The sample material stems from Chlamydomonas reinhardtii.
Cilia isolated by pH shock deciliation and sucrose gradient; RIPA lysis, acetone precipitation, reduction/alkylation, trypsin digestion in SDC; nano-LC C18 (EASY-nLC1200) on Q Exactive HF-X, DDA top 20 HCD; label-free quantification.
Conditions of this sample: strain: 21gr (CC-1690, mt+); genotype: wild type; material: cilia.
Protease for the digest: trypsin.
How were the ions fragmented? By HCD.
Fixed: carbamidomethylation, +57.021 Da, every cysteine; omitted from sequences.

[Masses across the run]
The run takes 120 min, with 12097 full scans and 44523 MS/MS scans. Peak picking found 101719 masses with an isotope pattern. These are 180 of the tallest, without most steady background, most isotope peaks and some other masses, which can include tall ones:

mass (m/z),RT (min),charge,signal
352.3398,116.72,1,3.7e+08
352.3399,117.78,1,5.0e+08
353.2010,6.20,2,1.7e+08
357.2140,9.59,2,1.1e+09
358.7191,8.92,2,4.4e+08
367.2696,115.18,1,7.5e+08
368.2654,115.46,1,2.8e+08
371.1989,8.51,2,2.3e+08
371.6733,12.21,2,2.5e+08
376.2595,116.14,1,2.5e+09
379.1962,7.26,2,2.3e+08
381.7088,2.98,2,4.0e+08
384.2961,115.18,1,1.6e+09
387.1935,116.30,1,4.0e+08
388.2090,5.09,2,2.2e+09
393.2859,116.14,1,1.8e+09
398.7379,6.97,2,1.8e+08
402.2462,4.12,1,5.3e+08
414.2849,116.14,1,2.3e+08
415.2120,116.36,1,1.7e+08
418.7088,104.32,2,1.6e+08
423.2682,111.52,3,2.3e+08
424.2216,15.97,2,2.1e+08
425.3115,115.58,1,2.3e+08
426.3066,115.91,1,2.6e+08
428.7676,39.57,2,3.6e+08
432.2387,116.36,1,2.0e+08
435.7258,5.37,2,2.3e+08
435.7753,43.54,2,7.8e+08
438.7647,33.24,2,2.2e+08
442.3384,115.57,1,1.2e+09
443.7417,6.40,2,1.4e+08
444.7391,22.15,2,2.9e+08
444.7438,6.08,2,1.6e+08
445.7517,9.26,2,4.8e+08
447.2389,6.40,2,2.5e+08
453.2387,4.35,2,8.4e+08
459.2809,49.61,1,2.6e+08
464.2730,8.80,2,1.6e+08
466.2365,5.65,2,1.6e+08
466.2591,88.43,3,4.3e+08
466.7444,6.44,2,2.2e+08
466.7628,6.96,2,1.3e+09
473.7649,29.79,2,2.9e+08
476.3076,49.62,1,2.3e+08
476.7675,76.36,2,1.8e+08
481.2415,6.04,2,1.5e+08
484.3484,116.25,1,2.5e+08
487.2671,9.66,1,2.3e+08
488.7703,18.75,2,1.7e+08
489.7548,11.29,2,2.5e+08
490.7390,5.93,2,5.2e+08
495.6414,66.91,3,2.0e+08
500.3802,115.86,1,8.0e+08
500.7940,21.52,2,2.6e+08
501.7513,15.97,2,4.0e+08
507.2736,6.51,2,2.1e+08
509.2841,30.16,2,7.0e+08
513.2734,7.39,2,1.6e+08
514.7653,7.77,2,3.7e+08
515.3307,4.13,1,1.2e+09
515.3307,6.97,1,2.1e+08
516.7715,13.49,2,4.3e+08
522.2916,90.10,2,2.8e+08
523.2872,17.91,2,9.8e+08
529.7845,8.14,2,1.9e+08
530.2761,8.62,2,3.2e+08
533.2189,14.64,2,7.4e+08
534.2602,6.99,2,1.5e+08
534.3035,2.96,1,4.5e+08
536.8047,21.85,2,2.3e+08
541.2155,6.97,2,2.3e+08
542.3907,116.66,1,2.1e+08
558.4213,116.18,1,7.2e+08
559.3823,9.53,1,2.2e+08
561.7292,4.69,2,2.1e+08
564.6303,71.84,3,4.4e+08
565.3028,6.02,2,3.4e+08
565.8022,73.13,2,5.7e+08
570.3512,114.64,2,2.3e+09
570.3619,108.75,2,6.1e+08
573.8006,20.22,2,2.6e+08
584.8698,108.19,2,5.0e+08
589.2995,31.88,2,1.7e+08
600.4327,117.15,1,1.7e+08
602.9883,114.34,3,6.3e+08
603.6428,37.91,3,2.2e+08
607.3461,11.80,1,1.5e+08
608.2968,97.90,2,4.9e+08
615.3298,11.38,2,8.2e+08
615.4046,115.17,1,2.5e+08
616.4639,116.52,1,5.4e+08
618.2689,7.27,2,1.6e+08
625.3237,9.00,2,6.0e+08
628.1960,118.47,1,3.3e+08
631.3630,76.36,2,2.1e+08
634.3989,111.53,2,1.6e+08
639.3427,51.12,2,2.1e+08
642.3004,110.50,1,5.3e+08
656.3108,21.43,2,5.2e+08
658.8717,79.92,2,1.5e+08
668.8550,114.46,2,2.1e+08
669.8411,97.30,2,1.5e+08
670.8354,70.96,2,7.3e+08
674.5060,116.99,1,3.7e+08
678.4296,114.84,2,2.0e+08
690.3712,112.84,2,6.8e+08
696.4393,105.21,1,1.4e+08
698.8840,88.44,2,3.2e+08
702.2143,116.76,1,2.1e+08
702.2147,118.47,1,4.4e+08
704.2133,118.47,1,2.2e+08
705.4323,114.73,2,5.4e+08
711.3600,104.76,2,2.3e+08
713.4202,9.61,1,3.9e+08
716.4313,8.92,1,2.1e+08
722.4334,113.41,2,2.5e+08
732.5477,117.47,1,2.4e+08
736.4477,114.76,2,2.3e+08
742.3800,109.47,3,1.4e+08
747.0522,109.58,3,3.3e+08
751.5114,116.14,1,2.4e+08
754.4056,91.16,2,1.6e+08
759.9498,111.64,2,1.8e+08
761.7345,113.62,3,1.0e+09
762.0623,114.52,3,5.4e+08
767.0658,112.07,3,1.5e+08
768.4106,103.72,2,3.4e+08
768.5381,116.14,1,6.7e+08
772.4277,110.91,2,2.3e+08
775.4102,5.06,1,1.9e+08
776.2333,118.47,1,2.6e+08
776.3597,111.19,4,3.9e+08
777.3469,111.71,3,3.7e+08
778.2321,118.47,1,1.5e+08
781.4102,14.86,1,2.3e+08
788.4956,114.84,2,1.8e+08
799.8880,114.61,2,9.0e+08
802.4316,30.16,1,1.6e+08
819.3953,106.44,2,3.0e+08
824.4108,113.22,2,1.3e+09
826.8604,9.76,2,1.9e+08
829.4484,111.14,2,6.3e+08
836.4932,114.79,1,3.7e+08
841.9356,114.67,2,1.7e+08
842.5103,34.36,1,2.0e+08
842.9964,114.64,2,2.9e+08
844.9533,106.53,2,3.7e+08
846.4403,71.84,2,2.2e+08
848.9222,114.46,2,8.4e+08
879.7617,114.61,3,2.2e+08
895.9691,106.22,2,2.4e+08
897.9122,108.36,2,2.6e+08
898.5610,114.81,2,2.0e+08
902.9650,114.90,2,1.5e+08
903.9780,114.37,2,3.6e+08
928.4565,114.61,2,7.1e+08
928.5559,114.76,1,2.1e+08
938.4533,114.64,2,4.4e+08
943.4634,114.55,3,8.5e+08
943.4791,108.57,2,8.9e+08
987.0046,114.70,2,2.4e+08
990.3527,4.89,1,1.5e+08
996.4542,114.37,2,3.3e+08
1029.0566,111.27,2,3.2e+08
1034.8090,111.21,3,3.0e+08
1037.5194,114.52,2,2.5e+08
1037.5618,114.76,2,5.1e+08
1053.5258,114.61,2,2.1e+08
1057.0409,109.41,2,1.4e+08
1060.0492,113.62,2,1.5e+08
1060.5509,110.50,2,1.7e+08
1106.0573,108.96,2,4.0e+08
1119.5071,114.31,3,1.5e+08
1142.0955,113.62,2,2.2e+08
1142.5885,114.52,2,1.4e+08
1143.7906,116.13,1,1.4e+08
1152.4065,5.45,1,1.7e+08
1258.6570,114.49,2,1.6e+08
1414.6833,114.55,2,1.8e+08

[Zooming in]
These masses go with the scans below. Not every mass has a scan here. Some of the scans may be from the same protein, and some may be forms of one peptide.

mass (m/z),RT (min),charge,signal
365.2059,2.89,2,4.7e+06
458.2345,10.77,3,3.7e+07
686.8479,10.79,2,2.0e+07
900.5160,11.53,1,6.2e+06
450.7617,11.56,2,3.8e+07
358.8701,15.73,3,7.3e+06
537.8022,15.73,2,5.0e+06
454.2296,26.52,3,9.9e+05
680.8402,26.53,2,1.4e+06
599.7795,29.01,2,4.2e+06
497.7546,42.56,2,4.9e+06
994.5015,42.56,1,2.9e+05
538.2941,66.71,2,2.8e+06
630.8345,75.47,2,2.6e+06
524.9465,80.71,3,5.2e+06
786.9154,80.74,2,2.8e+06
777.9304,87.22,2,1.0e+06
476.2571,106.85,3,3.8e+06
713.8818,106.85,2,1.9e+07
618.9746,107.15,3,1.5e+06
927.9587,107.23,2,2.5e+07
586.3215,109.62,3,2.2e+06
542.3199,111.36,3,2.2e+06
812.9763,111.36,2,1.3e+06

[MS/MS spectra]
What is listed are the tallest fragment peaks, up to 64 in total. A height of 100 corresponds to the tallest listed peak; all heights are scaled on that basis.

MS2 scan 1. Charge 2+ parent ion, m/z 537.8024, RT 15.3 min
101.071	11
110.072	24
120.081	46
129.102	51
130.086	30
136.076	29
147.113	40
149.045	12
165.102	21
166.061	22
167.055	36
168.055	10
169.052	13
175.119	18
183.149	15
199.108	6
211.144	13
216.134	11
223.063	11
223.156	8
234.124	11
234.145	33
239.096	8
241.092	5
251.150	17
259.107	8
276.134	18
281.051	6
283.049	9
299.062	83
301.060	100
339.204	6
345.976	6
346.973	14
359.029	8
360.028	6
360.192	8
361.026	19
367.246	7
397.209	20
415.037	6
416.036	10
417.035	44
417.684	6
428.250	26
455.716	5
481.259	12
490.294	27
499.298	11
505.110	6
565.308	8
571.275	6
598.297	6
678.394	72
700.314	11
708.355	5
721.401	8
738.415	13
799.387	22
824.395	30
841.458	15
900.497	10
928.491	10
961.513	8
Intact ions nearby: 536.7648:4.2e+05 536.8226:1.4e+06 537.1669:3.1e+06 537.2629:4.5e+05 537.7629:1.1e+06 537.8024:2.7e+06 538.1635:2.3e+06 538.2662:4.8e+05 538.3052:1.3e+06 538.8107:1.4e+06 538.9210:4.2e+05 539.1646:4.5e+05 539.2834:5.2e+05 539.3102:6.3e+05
Best match: IPRPVDYSK - confident, 99%
Peaks accounted for:
y1-H2O	129.10
y1-NH3	130.09
immonium Y	136.08
y1	147.11
a2	183.15
b2	211.14
y2-H2O	216.13
y2	234.15
b3	367.25
y3	397.21
y8++	481.26
internal PRPVD	565.31
b6	678.39
y6	708.36
b7	841.46
a8	900.50
b8	928.49
y8	961.51

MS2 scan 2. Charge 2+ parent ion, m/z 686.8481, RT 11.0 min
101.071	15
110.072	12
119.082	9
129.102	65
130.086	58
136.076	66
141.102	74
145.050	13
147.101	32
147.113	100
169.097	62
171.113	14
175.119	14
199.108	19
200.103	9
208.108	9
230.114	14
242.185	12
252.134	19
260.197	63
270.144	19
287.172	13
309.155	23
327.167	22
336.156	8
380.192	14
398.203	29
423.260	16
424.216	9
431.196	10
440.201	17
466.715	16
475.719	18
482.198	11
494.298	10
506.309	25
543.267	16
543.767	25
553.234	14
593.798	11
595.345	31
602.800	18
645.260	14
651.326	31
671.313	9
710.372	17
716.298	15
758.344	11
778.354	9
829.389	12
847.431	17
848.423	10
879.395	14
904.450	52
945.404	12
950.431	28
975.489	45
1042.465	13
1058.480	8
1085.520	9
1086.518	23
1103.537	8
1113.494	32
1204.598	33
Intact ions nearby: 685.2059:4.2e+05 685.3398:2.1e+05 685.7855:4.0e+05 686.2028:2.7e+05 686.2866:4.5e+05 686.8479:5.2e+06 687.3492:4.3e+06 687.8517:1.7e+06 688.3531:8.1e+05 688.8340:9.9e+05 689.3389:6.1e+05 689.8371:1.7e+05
Best match: APTQAGHDTAYLK - confident, 99%
Peaks accounted for:
immonium Q	101.07
immonium H	110.07
y1-H2O	129.10
y1-NH3	130.09
immonium Y	136.08
a2	141.10
y1	147.11
b2	169.10
internal PT-CO	171.11
internal PT	199.11
internal QA	200.10
internal TQ	230.11
y2-H2O	242.19
b3-H2O	252.13
y2	260.20
b3	270.14
internal PTQ-H2O	309.16
internal PTQ	327.17
internal TAY	336.16
b4-H2O	380.19
b4	398.20
y3	423.26
y7++	424.22
b9-H2O++	431.20
b9++	440.20
b10-H2O++	466.72
b10++	475.72
y4	494.30
y10-H2O++	543.27
y10-NH3++	543.77
y11-H2O++	593.80
y5	595.35
y11++	602.80
y12++	651.33
y6	710.37
b8	778.35
y7	847.43
b9	879.40
y8	904.45
b10	950.43
y9	975.49
y10-NH3	1086.52
y10	1103.54
b11	1113.49
y11	1204.60

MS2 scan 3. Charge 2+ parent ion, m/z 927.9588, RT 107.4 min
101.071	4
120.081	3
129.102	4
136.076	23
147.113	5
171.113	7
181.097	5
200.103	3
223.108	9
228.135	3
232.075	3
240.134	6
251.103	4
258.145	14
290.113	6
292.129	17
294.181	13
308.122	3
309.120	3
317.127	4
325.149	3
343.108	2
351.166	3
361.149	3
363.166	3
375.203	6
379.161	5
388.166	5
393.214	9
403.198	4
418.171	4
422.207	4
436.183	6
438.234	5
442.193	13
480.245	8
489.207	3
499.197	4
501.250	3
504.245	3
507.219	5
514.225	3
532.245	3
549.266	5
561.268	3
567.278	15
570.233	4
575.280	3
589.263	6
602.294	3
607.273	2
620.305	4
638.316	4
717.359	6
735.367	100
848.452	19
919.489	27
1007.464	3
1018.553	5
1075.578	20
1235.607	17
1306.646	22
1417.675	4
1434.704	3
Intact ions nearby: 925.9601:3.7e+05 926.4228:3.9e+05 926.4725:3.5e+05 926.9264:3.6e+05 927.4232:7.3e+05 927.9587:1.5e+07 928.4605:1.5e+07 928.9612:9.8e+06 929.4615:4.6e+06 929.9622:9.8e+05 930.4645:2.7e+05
Best match: IGSYQACGVALPASGEFK - confident, 99%
Peaks accounted for:
immonium Q	101.07
immonium F	120.08
y1-H2O	129.10
immonium Y	136.08
y1	147.11
b2	171.11
internal QA	200.10
internal SY-CO	223.11
internal GVA	228.14
internal AC	232.08
b3-H2O	240.13
internal SY	251.10
b3	258.15
internal GSY-H2O	290.11
internal YQ	292.13
y2	294.18
internal GSY	308.12
internal CGV	317.13
internal SYQ-H2O	361.15
internal YQA	363.17
internal SYQ	379.16
internal ACGV	388.17
b4-H2O	403.20
internal GSYQ	436.18
internal PASGE	442.19
y4	480.25
b5-NH3	532.25
b5	549.27
y5	567.28
internal PASGEF	589.26
b6-H2O	602.29
b6	620.31
y6	638.32
y7-H2O	717.36
y7	735.37
y8	848.45
y9	919.49
b10	1007.46
y10	1018.55
y11	1075.58
y12	1235.61
y13	1306.65
y14-NH3	1417.68
y14	1434.70

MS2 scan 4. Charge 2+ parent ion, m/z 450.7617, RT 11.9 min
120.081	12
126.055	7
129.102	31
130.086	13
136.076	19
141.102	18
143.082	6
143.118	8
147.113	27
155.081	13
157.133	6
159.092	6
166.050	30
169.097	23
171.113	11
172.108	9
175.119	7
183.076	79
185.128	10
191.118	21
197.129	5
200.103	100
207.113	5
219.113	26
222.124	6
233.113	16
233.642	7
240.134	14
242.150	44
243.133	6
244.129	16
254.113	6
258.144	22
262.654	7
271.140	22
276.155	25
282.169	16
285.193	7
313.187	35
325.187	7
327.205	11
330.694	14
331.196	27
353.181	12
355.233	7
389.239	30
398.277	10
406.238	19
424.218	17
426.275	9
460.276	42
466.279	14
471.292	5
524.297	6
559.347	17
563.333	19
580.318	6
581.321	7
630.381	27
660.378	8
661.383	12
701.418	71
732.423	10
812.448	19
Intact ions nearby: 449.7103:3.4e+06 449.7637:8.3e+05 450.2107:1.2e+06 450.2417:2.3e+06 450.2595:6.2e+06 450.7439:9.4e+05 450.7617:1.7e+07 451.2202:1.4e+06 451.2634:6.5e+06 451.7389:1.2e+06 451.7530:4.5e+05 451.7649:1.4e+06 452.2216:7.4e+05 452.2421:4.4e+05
Best match: AQAAVALEK - confident, 99%
Peaks accounted for:
y1-H2O	129.10
y1-NH3	130.09
internal AA	143.08
internal AV-CO	143.12
y1	147.11
internal AL-CO	157.13
internal AV	171.11
a2	172.11
b2-NH3	183.08
internal AL	185.13
b2	200.10
internal AAV	242.15
internal LE	243.13
b3-NH3	254.11
y2-H2O	258.14
b3	271.14
y2	276.16
internal AAVA	313.19
internal AVAL	355.23
y3	389.24
y8-H2O++	406.24
b5-NH3	424.22
y4	460.28
y5	559.35
y6	630.38
y7	701.42
y8-NH3	812.45

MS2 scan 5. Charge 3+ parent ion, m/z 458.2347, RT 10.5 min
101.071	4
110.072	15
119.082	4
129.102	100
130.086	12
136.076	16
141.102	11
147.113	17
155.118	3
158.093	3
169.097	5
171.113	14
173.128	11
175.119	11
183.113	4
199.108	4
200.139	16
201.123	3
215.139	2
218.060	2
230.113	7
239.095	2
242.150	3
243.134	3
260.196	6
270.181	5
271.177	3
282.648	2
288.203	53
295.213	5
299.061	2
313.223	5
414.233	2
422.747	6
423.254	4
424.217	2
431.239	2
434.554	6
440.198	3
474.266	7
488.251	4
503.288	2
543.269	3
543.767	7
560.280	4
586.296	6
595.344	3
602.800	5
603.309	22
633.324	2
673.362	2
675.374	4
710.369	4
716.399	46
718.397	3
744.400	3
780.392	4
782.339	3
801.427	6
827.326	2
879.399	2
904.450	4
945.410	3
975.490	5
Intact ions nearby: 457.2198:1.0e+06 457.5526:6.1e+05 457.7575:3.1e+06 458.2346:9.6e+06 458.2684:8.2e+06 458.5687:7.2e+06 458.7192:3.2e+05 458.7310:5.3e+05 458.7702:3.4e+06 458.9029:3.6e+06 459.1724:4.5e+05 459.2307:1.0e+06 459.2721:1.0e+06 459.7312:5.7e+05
The same neutral mass as scan 2, in a different charge state and at about the same time. The peaks in common include that scan's y2, y3, y5, y6, y7++, y8, y9 and y11++.
Best match: APTQAGHDTAYLK - confident, 99%
Peaks accounted for:
immonium Q	101.07
immonium H	110.07
y1-H2O	129.10
y1-NH3	130.09
immonium Y	136.08
a2	141.10
y1	147.11
b2	169.10
a3	242.15
y2	260.20
y3	423.25
y7++	424.22
y12+++	434.55
b9++	440.20
y9++	488.25
y10-H2O++	543.27
y10-NH3++	543.77
y5	595.34
y11++	602.80
y6	710.37
b9	879.40
y8	904.45
y9	975.49

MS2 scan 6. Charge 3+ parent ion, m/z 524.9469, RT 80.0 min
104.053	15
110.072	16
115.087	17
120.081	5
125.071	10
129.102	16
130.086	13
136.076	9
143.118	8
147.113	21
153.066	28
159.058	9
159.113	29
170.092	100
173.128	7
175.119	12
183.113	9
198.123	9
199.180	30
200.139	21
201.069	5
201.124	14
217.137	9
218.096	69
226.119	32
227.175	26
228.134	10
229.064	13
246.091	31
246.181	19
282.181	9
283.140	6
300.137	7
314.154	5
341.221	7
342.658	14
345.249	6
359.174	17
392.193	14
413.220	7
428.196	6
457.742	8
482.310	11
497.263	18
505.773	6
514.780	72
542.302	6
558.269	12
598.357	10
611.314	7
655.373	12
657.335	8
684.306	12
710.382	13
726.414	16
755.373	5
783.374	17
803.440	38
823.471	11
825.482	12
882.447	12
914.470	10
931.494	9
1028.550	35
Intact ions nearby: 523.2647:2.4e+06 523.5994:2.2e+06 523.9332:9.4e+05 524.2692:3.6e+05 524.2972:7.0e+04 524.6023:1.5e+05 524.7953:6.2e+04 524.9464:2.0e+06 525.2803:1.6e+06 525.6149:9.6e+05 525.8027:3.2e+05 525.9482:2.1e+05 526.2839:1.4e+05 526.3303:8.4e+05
Best match: NMLSVPQGTYHVVK - confident, 99%
Peaks accounted for:
immonium M	104.05
immonium H	110.07
y1-H2O	129.10
y1-NH3	130.09
immonium Y	136.08
y1	147.11
y3++	173.13
internal LS-H2O	183.11
internal PQ-CO	198.12
internal LS	201.12
a2	218.10
internal PQ	226.12
b2-NH3	229.06
b2	246.09
y2	246.18
internal PQG	283.14
y3	345.25
b3	359.17
b4-H2O	428.20
y8-NH3++	457.74
y4	482.31
y9-H2O++	505.77
y9++	514.78
internal PQGTYH	684.31
y7	803.44
y8-NH3	914.47
y8	931.49
y9	1028.55

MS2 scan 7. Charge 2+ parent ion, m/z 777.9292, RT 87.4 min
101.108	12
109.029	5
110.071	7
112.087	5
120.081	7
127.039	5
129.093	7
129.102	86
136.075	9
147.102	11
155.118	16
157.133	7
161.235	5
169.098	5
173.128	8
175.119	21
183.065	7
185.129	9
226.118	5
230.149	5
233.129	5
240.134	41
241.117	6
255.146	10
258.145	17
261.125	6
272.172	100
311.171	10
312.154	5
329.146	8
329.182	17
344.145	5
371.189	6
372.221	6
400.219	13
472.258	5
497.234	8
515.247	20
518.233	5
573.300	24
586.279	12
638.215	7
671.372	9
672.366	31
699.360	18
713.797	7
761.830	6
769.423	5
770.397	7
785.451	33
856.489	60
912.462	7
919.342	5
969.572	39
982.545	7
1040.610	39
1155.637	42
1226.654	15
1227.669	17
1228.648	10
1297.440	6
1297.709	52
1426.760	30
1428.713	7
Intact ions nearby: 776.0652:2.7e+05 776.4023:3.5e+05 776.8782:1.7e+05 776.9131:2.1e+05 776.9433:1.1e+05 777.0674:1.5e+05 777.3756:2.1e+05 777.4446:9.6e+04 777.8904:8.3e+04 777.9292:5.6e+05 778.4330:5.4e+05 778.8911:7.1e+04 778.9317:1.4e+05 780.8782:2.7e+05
Best match: KEAADALALVTAEPR - confident, 99%
Peaks accounted for:
a1	101.11
immonium R-NH3	112.09
internal AL-CO	157.13
y1	175.12
internal AL	185.13
a2	230.15
b2-H2O	240.13
b2-NH3	241.12
y2-NH3	255.15
b2	258.15
y2	272.17
b3-H2O	311.17
b3-NH3	312.15
internal AADA	329.15
b3	329.18
internal ADAL	371.19
a4	372.22
b4	400.22
b5-H2O	497.23
b5	515.25
y5	573.30
b6	586.28
a7	671.37
y6	672.37
b7	699.36
b8	770.40
y7	785.45
y8	856.49
y9	969.57
b10	982.55
y10	1040.61
y11	1155.64
y13	1297.71
y14	1426.76

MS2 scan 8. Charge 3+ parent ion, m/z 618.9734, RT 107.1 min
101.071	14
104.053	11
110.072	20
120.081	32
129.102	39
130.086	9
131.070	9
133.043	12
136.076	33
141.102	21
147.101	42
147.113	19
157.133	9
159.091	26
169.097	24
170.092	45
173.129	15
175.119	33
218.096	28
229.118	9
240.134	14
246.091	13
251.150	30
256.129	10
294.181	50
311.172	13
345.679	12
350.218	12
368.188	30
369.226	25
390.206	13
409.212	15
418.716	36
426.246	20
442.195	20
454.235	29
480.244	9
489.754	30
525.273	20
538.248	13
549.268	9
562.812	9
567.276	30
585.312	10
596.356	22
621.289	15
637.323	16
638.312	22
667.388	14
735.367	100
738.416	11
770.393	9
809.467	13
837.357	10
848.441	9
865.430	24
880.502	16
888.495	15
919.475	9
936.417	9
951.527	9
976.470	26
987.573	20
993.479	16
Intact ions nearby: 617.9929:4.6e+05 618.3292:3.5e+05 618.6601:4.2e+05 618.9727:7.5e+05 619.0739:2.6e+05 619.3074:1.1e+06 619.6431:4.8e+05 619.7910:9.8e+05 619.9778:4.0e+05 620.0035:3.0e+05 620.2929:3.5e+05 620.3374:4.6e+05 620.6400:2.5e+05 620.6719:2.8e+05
Same neutral mass as scan 3, at another charge and at about the same time. Recurring here: scan 3's y1, y2, y4, y5, y6, y7, y8 and y9.
Best match: IGSYQACGVALPASGEFK - confident, 99%
Peaks accounted for:
immonium Q	101.07
immonium F	120.08
y1-H2O	129.10
y1-NH3	130.09
immonium C(cam)	133.04
immonium Y	136.08
y1	147.11
b3-H2O	240.13
internal PAS	256.13
y2	294.18
y7++	368.19
internal PASGE	442.20
y4	480.24
b5	549.27
y5	567.28
y6-NH3	621.29
y6	638.31
y7	735.37
b8	837.36
y8	848.44
y9	919.48
b9	936.42

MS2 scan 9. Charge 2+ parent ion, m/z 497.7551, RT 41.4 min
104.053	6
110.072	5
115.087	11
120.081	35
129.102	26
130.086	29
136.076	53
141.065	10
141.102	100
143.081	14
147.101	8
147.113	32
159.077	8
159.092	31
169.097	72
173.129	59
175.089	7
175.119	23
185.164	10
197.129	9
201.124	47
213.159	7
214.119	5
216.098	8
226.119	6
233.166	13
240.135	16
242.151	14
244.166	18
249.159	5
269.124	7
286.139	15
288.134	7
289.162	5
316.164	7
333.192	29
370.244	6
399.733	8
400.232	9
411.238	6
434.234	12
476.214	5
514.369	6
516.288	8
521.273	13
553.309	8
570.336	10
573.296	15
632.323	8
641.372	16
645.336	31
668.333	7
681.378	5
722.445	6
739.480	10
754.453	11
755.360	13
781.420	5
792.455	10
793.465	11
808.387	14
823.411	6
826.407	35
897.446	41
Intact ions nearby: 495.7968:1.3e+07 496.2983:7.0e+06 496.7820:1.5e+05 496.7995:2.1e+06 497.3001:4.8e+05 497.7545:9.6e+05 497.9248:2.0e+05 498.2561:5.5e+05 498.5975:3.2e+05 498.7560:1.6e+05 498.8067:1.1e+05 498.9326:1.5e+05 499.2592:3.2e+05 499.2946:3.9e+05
Best match: PAASFSTWK - confident, 99%
Peaks accounted for:
internal AA-CO	115.09
immonium F	120.08
y1-H2O	129.10
y1-NH3	130.09
internal AS-H2O	141.07
a2	141.10
internal AA	143.08
y1	147.11
internal AS	159.08
immonium W	159.09
b2	169.10
b3	240.14
internal TW	288.13
y2-NH3	316.16
y2	333.19
y3	434.23
y4	521.27
y5	668.33
y6	755.36
y7-H2O	808.39
y7	826.41
y8	897.45

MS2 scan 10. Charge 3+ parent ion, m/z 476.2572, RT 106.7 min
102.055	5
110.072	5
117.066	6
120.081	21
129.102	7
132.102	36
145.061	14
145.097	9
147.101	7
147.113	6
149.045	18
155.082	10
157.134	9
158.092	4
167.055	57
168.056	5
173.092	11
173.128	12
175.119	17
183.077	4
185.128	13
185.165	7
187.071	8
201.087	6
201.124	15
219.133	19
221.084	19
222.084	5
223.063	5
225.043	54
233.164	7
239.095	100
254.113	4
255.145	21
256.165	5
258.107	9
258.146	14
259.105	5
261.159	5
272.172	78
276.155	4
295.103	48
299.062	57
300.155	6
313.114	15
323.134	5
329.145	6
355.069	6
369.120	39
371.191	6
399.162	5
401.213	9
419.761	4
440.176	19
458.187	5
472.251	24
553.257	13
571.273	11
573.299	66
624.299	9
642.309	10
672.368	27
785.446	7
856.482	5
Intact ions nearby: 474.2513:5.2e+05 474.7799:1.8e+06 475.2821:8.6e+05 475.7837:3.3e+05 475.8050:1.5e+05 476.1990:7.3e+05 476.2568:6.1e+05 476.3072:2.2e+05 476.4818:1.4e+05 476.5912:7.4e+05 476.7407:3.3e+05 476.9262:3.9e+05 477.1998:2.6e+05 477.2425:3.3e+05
Compared with scan 7, this peptide measures about 128.09 Da lighter. Recurring here: scan 7's y1, y2, y5, y6, y7 and y8. Moved by the same mass: that scan's b3 to 201.09 (b2 here), b6 to 458.19 (b5 here), b7 to 571.27 (b6 here), b8 to 642.31 (b7 here).
Best match: EAADALALVTAEPR - confident, 99%
Peaks accounted for:
a1	102.06
y1-NH3	158.09
a2	173.09
y1	175.12
b2-H2O	183.08
b2	201.09
b3-H2O	254.11
y2-NH3	255.15
internal ALA	256.17
internal AAD	258.11
y2	272.17
internal DAL	300.16
internal AADA	329.15
internal ADAL	371.19
y3	401.21
b5-H2O	440.18
b5	458.19
y4	472.25
b6-H2O	553.26
b6	571.27
y5	573.30
b7-H2O	624.30
b7	642.31
y6	672.37
y7	785.45
y8	856.48

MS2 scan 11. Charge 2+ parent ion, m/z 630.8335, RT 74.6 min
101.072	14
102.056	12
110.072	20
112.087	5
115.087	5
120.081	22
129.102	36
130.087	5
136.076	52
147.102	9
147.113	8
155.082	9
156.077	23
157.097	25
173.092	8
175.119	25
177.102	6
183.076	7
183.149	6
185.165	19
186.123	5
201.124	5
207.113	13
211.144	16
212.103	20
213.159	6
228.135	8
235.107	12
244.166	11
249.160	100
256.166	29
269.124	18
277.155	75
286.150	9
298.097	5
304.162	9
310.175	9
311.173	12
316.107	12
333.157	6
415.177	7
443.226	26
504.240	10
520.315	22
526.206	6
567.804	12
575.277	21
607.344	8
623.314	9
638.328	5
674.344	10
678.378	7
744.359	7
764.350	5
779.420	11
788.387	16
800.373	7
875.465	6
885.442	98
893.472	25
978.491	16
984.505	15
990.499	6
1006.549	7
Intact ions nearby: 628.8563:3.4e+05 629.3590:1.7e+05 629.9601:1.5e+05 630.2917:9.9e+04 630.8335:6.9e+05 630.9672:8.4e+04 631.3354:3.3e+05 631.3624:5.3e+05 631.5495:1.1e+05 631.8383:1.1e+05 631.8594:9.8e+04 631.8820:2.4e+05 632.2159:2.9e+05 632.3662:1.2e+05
Best match: LYVPNVAAEER - confident, 99%
Peaks accounted for:
immonium E	102.06
immonium R-NH3	112.09
immonium Y	136.08
y1	175.12
internal PN	212.10
a2	249.16
b2	277.16
y2-H2O	286.15
y2	304.16
internal VPN	311.17
y8++	443.23
y4	504.24
y5	575.28
y6	674.34
y7	788.39
y8	885.44
y9	984.51

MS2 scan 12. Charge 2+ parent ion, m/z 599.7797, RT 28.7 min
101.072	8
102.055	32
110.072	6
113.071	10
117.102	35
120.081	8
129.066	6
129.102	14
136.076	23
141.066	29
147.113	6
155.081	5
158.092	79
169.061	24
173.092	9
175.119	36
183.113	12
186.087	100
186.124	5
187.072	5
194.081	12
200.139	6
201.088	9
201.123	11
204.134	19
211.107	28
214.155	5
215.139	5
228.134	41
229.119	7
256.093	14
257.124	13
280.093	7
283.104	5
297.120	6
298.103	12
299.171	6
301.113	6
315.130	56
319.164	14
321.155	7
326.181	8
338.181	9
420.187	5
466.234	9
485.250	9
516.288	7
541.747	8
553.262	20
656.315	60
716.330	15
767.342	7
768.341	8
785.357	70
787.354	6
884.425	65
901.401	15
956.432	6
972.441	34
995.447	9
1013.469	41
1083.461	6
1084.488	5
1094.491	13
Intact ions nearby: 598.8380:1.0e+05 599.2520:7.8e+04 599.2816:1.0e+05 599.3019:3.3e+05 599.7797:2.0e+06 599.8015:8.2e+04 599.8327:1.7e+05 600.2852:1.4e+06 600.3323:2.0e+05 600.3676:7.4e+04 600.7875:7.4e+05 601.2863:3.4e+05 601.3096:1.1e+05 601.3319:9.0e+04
Best match: NAEVEGNFYR - confident, 99%
Peaks accounted for:
immonium E	102.06
immonium F	120.08
immonium Y	136.08
a2	158.09
b2-NH3	169.06
internal AE-CO	173.09
y1	175.12
b2	186.09
internal EG	187.07
internal AE	201.09
internal EV-CO	201.12
internal EV-H2O	211.11
internal EV	229.12
internal EGN-H2O	283.10
b3-H2O	297.12
b3-NH3	298.10
internal EGN	301.11
b3	315.13
y2-NH3	321.16
y2	338.18
y3	485.25
y5	656.32
y6-H2O	767.34
y6	785.36
y7	884.43
y8	1013.47

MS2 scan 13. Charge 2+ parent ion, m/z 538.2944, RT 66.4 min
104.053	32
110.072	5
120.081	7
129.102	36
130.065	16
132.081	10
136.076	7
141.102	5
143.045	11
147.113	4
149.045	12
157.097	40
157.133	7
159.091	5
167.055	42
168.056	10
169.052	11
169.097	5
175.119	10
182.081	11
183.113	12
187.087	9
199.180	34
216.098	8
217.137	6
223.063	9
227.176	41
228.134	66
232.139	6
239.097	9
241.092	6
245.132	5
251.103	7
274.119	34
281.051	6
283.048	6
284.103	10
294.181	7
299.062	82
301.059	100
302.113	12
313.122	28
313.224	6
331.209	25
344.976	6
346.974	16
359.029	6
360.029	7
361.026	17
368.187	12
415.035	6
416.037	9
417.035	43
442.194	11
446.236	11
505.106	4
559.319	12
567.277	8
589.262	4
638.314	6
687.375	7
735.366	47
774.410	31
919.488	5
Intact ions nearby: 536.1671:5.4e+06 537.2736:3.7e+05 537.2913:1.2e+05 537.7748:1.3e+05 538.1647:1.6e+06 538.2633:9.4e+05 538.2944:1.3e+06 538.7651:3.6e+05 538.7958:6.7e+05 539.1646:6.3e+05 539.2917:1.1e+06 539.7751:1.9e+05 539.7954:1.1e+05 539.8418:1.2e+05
Against scan 8, the neutral mass is about 779.32 Da lighter. Recurring here: that scan's y1, y2, y5, y6, y7, y7++ and y9. Shifted by that mass: scan 8's b9 to 157.10 (b2 here).
Best match: GVALPASGEFK - confident, 99%
Peaks accounted for:
immonium F	120.08
a2	129.10
y1	147.11
b2	157.10
internal ASG	216.10
b3	228.13
y2	294.18
y7++	368.19
internal PASGE	442.19
y5	567.28
internal PASGEF	589.26
y6	638.31
y7	735.37
y9	919.49

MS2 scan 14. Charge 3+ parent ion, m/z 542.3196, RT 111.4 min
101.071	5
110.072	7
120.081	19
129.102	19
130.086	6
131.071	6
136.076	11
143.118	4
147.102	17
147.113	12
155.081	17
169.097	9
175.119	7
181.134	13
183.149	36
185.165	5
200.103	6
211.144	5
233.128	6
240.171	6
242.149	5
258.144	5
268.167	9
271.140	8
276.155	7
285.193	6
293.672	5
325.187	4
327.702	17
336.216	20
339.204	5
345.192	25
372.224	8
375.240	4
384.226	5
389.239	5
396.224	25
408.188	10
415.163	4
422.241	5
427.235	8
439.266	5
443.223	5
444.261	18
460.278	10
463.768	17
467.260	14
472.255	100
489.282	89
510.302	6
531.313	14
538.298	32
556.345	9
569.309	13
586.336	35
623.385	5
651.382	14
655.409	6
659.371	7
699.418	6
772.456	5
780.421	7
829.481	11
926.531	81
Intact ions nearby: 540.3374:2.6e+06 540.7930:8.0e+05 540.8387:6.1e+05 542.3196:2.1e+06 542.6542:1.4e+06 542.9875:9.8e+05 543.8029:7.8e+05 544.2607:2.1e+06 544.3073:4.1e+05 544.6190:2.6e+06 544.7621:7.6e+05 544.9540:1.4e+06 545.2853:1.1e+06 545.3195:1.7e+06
Best match: KVFNPIPGLQAAIEK - confident, 99%
Peaks accounted for:
immonium Q	101.07
immonium F	120.08
y1-H2O	129.10
y1-NH3	130.09
y1	147.11
internal PG	155.08
internal QA	200.10
b2-NH3	211.14
internal LQ	242.15
y2-H2O	258.14
internal IPG	268.17
internal QAA	271.14
y2	276.16
b5++	293.67
internal NPI	325.19
b3	375.24
internal LQAA	384.23
y3	389.24
internal PGLQ	396.22
internal NPIP	422.24
y4	460.28
y9++	463.77
internal PGLQA	467.26
b4-NH3	472.26
b4	489.28
y5	531.31
internal PGLQAA	538.30
b5-NH3	569.31
b5	586.34
y6	659.37
b6	699.42
y7	772.46
y8	829.48
y9	926.53

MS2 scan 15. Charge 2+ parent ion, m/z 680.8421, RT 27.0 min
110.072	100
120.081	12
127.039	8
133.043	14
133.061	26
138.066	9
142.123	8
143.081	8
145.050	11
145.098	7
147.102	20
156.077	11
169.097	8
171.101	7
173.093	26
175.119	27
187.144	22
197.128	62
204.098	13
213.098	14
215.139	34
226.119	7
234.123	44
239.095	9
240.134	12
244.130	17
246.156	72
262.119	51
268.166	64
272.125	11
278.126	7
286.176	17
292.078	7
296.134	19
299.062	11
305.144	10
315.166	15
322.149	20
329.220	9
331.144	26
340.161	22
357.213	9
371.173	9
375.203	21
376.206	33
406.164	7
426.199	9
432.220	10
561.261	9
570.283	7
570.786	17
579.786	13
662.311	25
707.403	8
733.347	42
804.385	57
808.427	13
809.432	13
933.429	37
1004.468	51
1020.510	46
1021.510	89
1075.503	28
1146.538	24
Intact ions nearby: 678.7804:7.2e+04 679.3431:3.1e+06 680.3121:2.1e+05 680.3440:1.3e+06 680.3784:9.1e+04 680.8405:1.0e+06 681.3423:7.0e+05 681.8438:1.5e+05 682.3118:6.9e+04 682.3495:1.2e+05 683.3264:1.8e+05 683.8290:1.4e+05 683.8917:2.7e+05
Best match: LTAAAEAATEADAR - confident, 99%
Peaks accounted for:
y1	175.12
a2	187.14
b2-H2O	197.13
b2	215.14
internal TAA-H2O	226.12
internal TAA	244.13
y2	246.16
b3-H2O	268.17
internal AAE	272.13
b3	286.18
internal TAAA	315.17
a4	329.22
b4	357.21
y4	432.22
y5	561.26
y6	662.31
y7	733.35
y8	804.39
y9	933.43
y10	1004.47
y11	1075.50
y12	1146.54

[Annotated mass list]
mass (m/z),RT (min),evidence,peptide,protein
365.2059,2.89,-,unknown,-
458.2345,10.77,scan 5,APTQAGHDTAYLK,RSP2
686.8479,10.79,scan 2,APTQAGHDTAYLK,RSP2
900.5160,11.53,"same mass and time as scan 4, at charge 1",AQAAVALEK,RSP2
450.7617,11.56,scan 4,AQAAVALEK,RSP2
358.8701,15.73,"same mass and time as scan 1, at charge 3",IPRPVDYSK,RSP2
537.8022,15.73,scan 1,IPRPVDYSK,RSP2
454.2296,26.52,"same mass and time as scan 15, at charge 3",LTAAAEAATEADAR,RSP2
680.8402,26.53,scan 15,LTAAAEAATEADAR,RSP2
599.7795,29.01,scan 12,NAEVEGNFYR,RSP2
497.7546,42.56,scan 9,PAASFSTWK,RSP2
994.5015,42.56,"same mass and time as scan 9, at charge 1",PAASFSTWK,RSP2
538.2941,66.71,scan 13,GVALPASGEFK,RSP2
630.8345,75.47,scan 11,LYVPNVAAEER,RSP2
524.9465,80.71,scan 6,NMLSVPQGTYHVVK,RSP2
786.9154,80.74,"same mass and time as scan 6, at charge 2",NMLSVPQGTYHVVK,RSP2
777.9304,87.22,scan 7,KEAADALALVTAEPR,RSP2
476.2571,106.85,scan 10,EAADALALVTAEPR,RSP2
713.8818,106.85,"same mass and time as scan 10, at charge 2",EAADALALVTAEPR,RSP2
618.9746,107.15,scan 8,IGSYQACGVALPASGEFK,RSP2
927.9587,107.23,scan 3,IGSYQACGVALPASGEFK,RSP2
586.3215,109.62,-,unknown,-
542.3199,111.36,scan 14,KVFNPIPGLQAAIEK,RSP2
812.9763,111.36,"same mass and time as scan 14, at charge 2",KVFNPIPGLQAAIEK,RSP2

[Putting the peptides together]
- Scans 1, 2, 3, 4, 5, 6, 7, 8, 9, 10, 11, 12, 13, 14 and 15: 13 peptides of Flagellar radial spoke protein 2 (RSP2, Q6UBQ3). These scans cover residues 2-14, 50-59, 90-104, 189-197, 250-260, 270-287, 425-462, 485-498 and 507-515 of its 738 residues.